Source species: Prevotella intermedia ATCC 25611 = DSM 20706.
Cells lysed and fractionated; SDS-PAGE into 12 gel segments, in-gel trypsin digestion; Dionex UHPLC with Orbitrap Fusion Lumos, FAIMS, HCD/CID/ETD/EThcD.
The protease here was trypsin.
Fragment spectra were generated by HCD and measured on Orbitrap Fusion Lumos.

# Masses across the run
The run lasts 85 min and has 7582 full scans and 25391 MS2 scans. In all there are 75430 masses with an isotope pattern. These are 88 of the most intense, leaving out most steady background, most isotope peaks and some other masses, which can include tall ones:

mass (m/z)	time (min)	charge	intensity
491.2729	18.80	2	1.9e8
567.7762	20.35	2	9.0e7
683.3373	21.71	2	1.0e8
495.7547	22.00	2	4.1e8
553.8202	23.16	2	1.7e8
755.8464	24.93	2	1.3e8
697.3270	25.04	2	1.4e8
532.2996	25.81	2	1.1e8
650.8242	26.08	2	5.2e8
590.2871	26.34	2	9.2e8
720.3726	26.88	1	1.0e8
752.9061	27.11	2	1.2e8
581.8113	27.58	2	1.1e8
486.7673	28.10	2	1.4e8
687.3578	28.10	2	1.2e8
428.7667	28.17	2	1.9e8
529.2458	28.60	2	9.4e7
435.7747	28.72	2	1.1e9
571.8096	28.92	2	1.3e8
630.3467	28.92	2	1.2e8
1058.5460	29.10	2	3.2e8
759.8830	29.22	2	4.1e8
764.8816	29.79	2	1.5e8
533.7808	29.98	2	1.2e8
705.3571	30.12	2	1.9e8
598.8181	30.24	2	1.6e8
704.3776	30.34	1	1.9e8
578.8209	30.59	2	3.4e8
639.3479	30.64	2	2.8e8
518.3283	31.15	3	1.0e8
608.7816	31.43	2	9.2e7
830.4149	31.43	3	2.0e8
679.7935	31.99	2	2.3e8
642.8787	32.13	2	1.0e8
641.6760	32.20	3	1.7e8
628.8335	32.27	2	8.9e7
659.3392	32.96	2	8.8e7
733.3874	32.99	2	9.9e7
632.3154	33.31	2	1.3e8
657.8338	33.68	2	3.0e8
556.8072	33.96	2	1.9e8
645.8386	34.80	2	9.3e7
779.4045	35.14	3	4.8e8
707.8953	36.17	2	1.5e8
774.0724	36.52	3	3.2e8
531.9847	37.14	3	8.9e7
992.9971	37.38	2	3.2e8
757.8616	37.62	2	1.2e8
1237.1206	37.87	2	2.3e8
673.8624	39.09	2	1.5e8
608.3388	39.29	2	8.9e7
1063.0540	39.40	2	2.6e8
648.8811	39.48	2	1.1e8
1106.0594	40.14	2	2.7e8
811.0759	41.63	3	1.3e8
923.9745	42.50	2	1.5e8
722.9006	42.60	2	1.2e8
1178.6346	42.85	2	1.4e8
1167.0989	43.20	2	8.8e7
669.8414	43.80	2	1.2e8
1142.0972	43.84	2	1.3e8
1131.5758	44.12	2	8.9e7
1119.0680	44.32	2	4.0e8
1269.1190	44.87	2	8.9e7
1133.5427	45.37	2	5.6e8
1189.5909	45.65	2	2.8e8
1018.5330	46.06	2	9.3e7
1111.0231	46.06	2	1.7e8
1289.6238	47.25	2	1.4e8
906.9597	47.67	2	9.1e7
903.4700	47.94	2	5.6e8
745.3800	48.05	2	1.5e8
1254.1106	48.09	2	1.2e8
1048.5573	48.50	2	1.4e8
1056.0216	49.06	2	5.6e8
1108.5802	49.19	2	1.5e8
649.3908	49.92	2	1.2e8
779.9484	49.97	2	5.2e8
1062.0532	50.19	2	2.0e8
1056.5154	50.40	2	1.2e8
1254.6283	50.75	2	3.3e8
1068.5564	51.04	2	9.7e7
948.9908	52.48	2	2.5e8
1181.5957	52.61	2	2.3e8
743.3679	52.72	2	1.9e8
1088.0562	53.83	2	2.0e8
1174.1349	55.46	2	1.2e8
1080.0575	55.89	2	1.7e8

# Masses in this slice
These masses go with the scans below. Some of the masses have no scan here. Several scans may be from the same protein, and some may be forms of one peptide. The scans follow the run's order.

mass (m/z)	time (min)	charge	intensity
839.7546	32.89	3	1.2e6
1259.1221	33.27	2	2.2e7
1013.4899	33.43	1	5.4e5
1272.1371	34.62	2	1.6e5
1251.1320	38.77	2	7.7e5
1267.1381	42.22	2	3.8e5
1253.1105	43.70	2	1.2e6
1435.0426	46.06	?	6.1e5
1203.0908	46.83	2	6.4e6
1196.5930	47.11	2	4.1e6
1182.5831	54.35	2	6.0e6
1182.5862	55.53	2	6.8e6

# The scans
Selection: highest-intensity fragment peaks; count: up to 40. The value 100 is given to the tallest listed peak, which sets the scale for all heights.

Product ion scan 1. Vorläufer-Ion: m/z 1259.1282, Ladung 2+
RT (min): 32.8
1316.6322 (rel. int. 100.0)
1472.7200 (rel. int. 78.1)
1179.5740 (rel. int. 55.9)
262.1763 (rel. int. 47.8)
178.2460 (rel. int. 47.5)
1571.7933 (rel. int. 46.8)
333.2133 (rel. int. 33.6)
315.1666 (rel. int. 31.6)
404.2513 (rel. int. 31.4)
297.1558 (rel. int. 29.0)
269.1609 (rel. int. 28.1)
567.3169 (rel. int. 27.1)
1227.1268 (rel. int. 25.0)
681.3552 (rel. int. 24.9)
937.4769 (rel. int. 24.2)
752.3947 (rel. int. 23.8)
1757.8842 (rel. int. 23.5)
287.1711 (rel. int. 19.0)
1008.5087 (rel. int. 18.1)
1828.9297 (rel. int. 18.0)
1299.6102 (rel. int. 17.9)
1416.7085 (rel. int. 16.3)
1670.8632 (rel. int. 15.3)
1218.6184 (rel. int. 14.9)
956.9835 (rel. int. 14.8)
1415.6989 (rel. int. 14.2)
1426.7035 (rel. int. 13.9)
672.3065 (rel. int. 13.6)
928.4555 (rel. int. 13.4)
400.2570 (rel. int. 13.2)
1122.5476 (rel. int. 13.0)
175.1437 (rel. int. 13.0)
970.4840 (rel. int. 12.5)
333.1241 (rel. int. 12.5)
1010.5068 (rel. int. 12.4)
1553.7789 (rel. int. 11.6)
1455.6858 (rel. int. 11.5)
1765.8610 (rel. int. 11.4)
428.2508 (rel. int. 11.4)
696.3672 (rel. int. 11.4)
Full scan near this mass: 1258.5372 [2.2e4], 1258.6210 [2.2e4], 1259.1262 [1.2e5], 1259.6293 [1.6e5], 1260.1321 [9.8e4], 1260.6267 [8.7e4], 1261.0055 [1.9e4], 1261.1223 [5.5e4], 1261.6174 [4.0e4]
First choice: GGSIINM(ox)ASVVGVHGNVGQANYAASK, probable
Peak annotations: y3-H2O (287.1711) | b4-H2O (297.1558) | b4 (315.1666) | internal NM(ox)A (333.1241) | a5 (400.2570) | b5 (428.2508) | b7-NH3 (672.3065) | b8-CH4SO (696.3672) | b10-H2O (928.4555) | y10 (1008.5087) | y11 (1122.5476) | y12 (1179.5740) | precursor-CH4SO(2+) (1227.1268) | y13-NH3 (1299.6102) | y13 (1316.6322) | y14 (1415.6989) | y14 M+1 (1416.7085) | y15-NH3 (1455.6858) | y15 (1472.7200) | y16-H2O (1553.7789) | y16 (1571.7933) | y17 (1670.8632) | y18 (1757.8842) | y19 (1828.9297)

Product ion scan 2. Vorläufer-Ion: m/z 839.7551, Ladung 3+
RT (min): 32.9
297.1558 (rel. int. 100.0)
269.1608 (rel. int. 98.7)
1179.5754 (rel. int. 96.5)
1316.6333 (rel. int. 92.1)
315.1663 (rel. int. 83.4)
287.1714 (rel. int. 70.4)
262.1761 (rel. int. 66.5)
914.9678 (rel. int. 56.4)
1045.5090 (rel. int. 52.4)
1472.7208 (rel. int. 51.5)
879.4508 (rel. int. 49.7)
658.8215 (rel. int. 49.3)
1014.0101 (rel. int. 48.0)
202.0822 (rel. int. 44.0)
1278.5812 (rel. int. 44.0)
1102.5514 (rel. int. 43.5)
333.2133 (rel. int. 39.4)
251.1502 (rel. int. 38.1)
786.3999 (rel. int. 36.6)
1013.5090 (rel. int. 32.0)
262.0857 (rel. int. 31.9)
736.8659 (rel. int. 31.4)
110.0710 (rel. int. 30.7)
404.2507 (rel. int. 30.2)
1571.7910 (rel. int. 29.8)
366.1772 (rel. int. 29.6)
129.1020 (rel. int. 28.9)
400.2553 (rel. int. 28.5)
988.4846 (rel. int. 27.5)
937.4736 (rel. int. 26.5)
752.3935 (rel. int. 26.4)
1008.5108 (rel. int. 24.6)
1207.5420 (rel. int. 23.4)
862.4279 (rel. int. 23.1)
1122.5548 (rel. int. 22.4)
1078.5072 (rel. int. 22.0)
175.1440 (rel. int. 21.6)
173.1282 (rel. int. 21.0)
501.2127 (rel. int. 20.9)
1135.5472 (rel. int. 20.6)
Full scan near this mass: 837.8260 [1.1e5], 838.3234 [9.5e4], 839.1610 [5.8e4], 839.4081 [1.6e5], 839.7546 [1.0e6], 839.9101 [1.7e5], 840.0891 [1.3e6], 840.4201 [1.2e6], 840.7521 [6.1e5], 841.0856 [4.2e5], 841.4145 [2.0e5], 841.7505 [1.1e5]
The same neutral mass as scan 1, at another charge and at about the same time. Recurring here: that scan's b4, y10, y11, y12, y13, y15 and y16.
First choice: GGSIINM(ox)ASVVGVHGNVGQANYAASK, confident
Peak annotations: imm(H) (110.0710) | y1-H2O (129.1020) | b3 (202.0822) | internal NM(ox) (262.0857) | y3-H2O (287.1714) | b4-H2O (297.1558) | b4 (315.1663) | y13(2+) (658.8215) | y15(2+) (736.8659) | y16(2+) (786.3999) | y18(2+) (879.4508) | y19(2+) (914.9678) | y20(2+) (988.4846) | y10 (1008.5108) | y21-CH4SO(2+) (1013.5090) | y21-CH4SO(2+) M+1 (1014.0101) | y21(2+) (1045.5090) | b12 (1102.5514) | y11 (1122.5548) | y12 (1179.5754) | y13 (1316.6333) | y15 (1472.7208) | y16 (1571.7910)

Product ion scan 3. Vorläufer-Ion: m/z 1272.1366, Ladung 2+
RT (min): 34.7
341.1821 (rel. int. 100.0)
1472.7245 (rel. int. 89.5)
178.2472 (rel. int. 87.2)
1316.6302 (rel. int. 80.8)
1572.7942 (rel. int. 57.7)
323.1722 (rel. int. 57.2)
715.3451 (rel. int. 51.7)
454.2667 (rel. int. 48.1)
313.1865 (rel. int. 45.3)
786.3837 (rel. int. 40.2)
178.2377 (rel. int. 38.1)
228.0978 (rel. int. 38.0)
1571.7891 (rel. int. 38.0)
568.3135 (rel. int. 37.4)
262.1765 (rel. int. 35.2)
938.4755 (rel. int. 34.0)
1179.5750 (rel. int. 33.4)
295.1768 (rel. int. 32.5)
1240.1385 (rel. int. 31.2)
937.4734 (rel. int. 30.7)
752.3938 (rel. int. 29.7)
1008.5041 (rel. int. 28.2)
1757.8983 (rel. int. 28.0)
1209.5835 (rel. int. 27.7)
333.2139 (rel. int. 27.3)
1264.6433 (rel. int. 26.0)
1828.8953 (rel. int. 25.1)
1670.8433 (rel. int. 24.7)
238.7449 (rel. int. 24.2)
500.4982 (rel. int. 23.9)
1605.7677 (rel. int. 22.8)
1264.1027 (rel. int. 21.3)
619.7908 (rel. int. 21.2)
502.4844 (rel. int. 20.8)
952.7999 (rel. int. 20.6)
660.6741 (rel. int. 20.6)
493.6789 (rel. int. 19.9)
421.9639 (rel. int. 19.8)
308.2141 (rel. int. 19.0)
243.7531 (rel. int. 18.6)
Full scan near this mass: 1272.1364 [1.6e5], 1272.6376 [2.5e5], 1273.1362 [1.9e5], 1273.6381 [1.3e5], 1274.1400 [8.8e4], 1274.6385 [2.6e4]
First choice: (+26)-GGSIINM(ox)ASVVGVHGNVGQANYAASK, possible
Peak annotations: b3 (228.0978) | a4 (313.1865) | b4-H2O (323.1722) | b4 (341.1821) | b5 (454.2667) | b6 (568.3135) | b7 (715.3451) | b8 (786.3837) | b20-NH3(2+) (937.4734) | y10 (1008.5041) | y12 (1179.5750) | precursor-CH4SO(2+) (1240.1385) | y13 (1316.6302) | y15 (1472.7245) | y16 (1571.7891) | y16 M+1 (1572.7942) | y17 (1670.8433) | y18 (1757.8983)

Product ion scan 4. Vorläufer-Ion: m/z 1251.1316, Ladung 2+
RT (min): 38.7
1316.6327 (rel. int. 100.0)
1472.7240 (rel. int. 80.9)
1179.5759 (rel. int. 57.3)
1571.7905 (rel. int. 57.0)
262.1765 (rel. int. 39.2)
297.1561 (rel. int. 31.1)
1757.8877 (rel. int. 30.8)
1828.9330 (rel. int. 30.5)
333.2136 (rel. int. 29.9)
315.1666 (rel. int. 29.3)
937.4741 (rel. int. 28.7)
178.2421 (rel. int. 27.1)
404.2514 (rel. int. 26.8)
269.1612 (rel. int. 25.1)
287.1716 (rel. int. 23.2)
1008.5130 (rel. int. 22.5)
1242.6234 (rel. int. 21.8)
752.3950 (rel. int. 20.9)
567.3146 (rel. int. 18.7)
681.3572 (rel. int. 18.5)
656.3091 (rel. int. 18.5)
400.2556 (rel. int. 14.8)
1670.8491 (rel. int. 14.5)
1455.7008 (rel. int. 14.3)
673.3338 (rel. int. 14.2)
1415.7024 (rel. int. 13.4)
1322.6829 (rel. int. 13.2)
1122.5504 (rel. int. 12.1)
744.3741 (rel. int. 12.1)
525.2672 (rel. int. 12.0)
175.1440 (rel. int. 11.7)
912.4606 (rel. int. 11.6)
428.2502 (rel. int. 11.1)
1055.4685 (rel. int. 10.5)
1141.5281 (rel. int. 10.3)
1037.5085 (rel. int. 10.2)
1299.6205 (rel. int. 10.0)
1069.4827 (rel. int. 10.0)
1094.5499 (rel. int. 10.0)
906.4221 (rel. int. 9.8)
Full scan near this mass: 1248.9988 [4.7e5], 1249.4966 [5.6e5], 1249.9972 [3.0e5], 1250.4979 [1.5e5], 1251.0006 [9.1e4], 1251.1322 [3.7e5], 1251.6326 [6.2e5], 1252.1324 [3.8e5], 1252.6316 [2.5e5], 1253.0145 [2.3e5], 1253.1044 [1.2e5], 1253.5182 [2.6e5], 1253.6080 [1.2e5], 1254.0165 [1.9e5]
Compared with scan 1, the neutral mass is about 15.99 Da lighter. The peaks in common include that scan's y12, y13, y14, y15, y16, y17, y18 and y19.
First choice: GGSIINMASVVGVHGNVGQANYAASK, probable
Peak annotations: y3-H2O (287.1716) | b4-H2O (297.1561) | b4 (315.1666) | a5 (400.2556) | b5 (428.2502) | b6-NH3 (525.2672) | b7-NH3 (656.3091) | b7 (673.3338) | b15-H2O(2+) (681.3572) | b8 (744.3741) | b10-H2O (912.4606) | y10 (1008.5130) | y21(2+) (1037.5085) | y11 (1122.5504) | y12 (1179.5759) | precursor-NH3(2+) (1242.6234) | y13 (1316.6327) | b14 (1322.6829) | y14 (1415.7024) | y15-NH3 (1455.7008) | y15 (1472.7240) | y16 (1571.7905) | y17 (1670.8491) | y18 (1757.8877) | y19 (1828.9330)

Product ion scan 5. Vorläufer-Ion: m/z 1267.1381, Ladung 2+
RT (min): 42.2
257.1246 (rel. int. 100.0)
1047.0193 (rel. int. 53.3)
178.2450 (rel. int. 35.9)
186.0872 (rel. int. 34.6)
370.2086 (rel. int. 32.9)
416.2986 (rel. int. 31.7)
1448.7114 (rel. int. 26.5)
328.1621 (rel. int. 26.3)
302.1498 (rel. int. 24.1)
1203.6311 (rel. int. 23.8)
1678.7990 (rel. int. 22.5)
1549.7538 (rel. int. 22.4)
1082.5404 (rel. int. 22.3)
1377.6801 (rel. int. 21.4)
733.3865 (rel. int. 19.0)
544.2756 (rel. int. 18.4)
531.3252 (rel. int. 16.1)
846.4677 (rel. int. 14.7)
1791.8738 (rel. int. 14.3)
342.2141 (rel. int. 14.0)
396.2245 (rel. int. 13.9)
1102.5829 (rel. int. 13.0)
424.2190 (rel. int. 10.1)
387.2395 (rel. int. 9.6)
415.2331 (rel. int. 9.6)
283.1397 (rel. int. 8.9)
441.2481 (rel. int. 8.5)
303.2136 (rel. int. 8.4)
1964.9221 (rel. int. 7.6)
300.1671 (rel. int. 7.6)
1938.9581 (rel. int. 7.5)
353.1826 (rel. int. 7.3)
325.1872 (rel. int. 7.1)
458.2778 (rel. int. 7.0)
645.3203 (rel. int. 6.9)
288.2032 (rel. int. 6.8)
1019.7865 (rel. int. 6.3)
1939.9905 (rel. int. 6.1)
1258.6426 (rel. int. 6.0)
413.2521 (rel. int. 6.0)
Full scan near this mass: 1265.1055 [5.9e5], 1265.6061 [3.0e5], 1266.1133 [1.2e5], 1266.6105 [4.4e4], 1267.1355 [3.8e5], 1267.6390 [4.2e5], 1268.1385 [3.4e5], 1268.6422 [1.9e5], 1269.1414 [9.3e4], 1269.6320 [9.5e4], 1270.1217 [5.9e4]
First choice: ANAIAPGFIDTAM(cam)TQQLSDDIRK, possible / ANAIAPGFID(cam)TAMTQQLSDDIRK, unlikely
The doubt is over which residue is modified.
Peak annotations (top candidate): b2 (186.0872) | b3 (257.1246) | internal PGF (302.1498) | y2 (303.2136) | a4 (342.2141) | b4-NH3 (353.1826) | b4 (370.2086) | a5 (413.2521) | internal PGFI (415.2331) | y3 (416.2986) | b5-NH3 (424.2190) | b5 (441.2481) | y4 (531.3252) | y6 (733.3865) | y7 (846.4677) | y18(2+) (1047.0193) | y19(2+) (1082.5404) | y9 (1102.5829) | y10 (1203.6311) | y14 (1678.7990) | y16 (1938.9581)

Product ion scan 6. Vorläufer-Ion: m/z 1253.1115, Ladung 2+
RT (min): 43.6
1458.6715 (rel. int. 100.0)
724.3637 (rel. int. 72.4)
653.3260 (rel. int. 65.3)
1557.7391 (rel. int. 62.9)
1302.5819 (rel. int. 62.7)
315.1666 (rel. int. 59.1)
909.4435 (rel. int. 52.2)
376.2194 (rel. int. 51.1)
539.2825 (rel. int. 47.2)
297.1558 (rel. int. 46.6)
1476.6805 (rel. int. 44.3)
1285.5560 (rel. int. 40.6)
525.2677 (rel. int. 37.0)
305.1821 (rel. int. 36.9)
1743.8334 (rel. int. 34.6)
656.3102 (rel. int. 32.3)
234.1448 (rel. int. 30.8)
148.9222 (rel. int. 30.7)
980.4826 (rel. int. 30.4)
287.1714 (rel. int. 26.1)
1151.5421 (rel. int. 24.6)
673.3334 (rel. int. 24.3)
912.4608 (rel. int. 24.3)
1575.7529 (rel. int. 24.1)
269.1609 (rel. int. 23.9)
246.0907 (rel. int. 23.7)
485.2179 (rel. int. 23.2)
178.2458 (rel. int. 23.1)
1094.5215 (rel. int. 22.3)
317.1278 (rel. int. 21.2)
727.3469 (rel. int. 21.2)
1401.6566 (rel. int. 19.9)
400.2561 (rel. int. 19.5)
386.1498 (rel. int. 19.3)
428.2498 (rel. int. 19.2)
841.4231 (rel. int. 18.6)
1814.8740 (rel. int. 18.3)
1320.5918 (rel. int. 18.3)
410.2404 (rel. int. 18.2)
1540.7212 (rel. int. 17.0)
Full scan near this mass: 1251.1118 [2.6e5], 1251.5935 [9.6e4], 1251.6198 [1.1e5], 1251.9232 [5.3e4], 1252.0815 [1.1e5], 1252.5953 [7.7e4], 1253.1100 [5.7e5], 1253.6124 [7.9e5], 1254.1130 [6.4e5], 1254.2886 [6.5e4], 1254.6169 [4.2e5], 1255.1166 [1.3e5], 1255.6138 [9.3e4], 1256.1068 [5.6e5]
First choice: SGSIIN(deam)MASVVGVHGNAGQANYAASK isolated at M+1, probable
Peak annotations: y2 (234.1448) | y3-H2O (287.1714) | y3 (305.1821) | y4 (376.2194) | y5 (539.2825) | y6 (653.3260) | y7 (724.3637) | y9 (909.4435) | y10 (980.4826) | y11 (1094.5215) | y12 (1151.5421)

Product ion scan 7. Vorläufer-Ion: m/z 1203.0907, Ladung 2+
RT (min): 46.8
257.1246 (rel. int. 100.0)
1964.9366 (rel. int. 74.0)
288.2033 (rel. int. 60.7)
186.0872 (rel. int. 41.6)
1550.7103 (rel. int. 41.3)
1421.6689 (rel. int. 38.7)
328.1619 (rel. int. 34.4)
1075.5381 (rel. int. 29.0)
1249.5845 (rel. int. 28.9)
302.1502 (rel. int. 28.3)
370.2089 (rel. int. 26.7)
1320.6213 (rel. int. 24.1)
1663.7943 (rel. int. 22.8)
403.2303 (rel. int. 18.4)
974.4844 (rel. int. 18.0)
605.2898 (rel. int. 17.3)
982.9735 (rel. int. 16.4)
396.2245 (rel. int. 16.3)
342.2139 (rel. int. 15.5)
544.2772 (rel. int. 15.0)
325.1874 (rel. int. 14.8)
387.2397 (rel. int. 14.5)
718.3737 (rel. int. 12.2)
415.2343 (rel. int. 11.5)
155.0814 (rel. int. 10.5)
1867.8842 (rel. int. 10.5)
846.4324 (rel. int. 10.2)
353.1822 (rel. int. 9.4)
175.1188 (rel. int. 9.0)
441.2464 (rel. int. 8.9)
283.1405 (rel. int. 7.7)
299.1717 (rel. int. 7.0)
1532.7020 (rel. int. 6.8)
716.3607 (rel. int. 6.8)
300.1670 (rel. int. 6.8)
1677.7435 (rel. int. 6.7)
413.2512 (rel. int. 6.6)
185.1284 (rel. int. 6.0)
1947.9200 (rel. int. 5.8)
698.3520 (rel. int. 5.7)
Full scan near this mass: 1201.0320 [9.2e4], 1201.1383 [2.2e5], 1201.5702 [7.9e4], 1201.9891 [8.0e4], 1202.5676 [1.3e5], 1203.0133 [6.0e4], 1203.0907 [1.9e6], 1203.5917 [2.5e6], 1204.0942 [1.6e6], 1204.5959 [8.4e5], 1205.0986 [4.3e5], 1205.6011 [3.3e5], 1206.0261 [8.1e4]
First choice: ANAIAPGFIDTAM(cam)TQQLSDDIR, possible / ANAIAPGFID(cam)TAMTQQLSDDIR, unlikely
The doubt is over which residue is modified.
Peak annotations (top candidate): internal PG (155.0814) | y1 (175.1188) | internal AI (185.1284) | b2 (186.0872) | b3 (257.1246) | y2 (288.2033) | internal NAI (299.1717) | internal PGF (302.1502) | a4 (342.2139) | b4-NH3 (353.1822) | b4 (370.2089) | y3 (403.2303) | a5 (413.2512) | internal PGFI (415.2343) | b5 (441.2464) | y5 (605.2898) | y6 (718.3737) | y7 (846.4324) | y8 (974.4844) | y17(2+) (982.9735) | y9 (1075.5381) | y13-H2O (1532.7020) | y13 (1550.7103) | y14 (1663.7943) | y16 (1867.8842) | y17-NH3 (1947.9200) | y17 (1964.9366)

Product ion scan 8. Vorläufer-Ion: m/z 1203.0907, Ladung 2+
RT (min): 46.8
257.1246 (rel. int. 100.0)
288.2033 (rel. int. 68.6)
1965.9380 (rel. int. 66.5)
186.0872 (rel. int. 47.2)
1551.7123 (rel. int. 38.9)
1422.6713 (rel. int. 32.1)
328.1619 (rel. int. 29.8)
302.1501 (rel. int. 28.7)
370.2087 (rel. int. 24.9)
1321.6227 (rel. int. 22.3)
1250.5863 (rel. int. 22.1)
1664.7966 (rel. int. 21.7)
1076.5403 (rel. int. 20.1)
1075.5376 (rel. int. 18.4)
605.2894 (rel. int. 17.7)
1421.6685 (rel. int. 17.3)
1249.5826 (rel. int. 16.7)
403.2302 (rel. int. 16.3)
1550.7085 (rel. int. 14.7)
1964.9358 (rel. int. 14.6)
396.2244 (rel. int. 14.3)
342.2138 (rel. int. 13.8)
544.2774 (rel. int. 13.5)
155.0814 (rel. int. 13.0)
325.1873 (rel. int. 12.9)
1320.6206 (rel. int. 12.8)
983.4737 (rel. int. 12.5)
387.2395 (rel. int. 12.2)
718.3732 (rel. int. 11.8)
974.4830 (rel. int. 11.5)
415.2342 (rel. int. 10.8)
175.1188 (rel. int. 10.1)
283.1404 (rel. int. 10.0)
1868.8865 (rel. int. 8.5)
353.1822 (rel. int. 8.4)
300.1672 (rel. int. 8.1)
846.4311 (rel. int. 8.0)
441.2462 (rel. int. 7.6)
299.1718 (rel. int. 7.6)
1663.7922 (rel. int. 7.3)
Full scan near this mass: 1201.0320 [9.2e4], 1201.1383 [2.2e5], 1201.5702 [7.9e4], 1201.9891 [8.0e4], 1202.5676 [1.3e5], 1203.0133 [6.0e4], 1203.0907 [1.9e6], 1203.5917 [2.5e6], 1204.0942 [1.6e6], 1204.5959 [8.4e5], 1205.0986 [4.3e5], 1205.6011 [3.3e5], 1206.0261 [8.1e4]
First choice: ANAIAPGFIDTAM(cam)TQQLSDDIR, possible / ANAIAPGFID(cam)TAMTQQLSDDIR, unlikely
The doubt is over which residue is modified.
Peak annotations (top candidate): internal PG (155.0814) | y1 (175.1188) | b2 (186.0872) | b3 (257.1246) | y2 (288.2033) | internal NAI (299.1718) | internal PGF (302.1501) | a4 (342.2138) | b4-NH3 (353.1822) | b4 (370.2087) | y3 (403.2302) | internal PGFI (415.2342) | b5 (441.2462) | y5 (605.2894) | y6 (718.3732) | y7 (846.4311) | y8 (974.4830) | y9 (1075.5376) | y9 M+1 (1076.5403) | y13 (1550.7085) | y14 (1663.7922) | y17 (1964.9358)

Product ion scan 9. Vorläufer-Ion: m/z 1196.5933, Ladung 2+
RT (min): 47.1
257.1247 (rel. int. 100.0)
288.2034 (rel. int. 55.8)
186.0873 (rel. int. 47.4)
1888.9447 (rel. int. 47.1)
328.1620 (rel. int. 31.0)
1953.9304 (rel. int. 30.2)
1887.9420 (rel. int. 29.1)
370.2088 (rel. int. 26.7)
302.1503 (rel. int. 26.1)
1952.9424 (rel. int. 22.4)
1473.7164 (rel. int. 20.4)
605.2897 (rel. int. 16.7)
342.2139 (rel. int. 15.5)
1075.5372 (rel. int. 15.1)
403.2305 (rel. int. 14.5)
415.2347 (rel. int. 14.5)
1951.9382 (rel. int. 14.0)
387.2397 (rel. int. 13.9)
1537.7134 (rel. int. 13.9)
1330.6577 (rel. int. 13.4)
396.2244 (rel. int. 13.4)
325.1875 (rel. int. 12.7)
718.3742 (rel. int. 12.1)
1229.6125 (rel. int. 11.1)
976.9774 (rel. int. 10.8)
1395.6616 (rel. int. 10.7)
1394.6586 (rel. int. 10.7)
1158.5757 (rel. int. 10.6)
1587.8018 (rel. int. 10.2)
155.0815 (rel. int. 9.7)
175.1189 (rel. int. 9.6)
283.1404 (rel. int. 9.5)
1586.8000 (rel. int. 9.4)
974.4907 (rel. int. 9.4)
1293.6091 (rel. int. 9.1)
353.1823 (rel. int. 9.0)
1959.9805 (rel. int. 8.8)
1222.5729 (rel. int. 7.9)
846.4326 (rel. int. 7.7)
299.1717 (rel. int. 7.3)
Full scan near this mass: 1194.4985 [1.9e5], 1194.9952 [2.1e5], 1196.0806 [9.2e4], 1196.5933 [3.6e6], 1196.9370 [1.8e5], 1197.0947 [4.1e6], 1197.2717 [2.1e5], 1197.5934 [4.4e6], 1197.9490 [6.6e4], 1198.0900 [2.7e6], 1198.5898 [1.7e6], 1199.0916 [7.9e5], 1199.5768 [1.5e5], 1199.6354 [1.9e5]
First choice: unknown

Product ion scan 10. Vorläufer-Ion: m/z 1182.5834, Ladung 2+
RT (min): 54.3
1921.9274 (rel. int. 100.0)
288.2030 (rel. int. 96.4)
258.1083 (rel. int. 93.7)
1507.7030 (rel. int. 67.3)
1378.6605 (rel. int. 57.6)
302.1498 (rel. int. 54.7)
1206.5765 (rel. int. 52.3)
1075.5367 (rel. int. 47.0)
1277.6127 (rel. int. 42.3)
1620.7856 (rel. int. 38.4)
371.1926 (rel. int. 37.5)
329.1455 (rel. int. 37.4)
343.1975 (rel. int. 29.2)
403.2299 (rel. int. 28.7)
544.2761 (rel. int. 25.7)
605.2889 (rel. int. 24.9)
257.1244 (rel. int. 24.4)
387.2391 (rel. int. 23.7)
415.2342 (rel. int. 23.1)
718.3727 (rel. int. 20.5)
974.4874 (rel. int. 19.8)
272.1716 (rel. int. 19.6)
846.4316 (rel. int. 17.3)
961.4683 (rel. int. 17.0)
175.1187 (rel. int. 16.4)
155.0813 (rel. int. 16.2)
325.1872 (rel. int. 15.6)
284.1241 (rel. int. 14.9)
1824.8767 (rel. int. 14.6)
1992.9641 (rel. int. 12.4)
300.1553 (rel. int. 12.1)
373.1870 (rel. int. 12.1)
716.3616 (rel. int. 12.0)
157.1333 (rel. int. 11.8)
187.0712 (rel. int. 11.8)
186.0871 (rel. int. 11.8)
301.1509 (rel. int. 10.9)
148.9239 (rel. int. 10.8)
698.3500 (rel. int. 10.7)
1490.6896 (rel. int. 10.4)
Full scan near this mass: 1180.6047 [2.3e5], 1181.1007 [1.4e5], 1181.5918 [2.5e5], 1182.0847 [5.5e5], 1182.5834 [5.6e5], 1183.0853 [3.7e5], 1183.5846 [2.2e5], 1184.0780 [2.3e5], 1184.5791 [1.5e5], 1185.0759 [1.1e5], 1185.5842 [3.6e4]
First choice: ANAIAP(ox)GFIDTAMTQQLSDDIR, confident
Peak annotations: y1 (175.1187) | b2 (186.0871) | b3 (257.1244) | y2 (288.2030) | y3 (403.2299) | y5 (605.2889) | y6 (718.3727) | y7 (846.4316) | y8 (974.4874) | y9 (1075.5367) | y10 (1206.5765) | y11 (1277.6127) | y12 (1378.6605)

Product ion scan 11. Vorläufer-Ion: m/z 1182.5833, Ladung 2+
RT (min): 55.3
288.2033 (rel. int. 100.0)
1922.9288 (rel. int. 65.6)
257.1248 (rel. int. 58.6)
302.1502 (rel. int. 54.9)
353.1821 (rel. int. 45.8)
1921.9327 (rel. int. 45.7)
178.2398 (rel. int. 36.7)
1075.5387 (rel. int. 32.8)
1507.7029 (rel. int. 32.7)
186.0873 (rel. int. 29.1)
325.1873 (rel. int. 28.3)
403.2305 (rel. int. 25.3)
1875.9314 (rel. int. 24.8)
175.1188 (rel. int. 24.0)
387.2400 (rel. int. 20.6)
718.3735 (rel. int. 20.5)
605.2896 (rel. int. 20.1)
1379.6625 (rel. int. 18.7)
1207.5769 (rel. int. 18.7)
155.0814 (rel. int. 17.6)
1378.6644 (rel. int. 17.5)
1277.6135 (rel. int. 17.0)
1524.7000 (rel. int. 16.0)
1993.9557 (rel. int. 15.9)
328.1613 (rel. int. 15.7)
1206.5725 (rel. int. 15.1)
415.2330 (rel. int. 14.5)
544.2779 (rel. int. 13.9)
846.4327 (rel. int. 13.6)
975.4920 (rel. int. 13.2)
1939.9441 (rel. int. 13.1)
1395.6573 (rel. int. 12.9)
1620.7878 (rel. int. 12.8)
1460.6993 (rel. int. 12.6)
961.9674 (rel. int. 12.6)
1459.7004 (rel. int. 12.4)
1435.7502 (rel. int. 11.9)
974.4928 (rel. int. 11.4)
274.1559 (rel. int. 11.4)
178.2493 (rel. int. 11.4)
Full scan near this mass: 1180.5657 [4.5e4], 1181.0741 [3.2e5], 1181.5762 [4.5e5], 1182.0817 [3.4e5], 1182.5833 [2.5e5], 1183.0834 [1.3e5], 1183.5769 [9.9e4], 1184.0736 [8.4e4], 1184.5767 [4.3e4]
The same precursor as scan 10. Recurring here: scan 10's y5, y6, y7, y8, y9, y10, y11 and y12.
First choice: ANAIAP(ox)GFIDTAMTQQLSDDIR, confident
Peak annotations: y1 (175.1188) | b2 (186.0873) | b3 (257.1248) | y2 (288.2033) | b4-NH3 (353.1821) | y3 (403.2305) | y5 (605.2896) | y6 (718.3735) | y7 (846.4327) | y8 (974.4928) | y8 M+1 (975.4920) | y9 (1075.5387) | y10 (1206.5725) | y10 M+1 (1207.5769) | y11 (1277.6135) | y12 (1378.6644) | y12 M+1 (1379.6625)

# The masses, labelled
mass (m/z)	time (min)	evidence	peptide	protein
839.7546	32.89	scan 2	GGSIINM(ox)ASVVGVHGNVGQANYAASK	a variant or close relative of fabG
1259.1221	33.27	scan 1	GGSIINM(ox)ASVVGVHGNVGQANYAASK	a variant or close relative of fabG
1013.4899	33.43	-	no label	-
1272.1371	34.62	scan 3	(+26)-GGSIINM(ox)ASVVGVHGNVGQANYAASK (only a guess)	a variant or close relative of fabG, if the peptide is right
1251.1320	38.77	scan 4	GGSIINMASVVGVHGNVGQANYAASK	a variant or close relative of fabG
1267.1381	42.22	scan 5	ANAIAPGFIDTAM(cam)TQQLSDDIRK (only a guess)	a variant or close relative of fabG, if the peptide is right
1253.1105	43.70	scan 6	SGSIIN(deam)MASVVGVHGNAGQANYAASK isolated at M+1	a variant or close relative of fabG
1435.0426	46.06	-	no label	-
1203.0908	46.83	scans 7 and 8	ANAIAPGFIDTAM(cam)TQQLSDDIR (uncertain)	a variant or close relative of fabG, if the peptide is right
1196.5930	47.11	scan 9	no label	-
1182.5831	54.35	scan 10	ANAIAP(ox)GFIDTAMTQQLSDDIR	a variant or close relative of fabG
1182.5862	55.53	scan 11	ANAIAP(ox)GFIDTAMTQQLSDDIR	a variant or close relative of fabG

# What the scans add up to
- Scans 1, 2, 4, 6, 10 and 11: 3 peptides of 3-oxoacyl-[acyl-carrier-protein] reductase (fabG, A0A0H5BA35) or of its close relatives. Scans 3, 5, 7 and 8 may belong here too.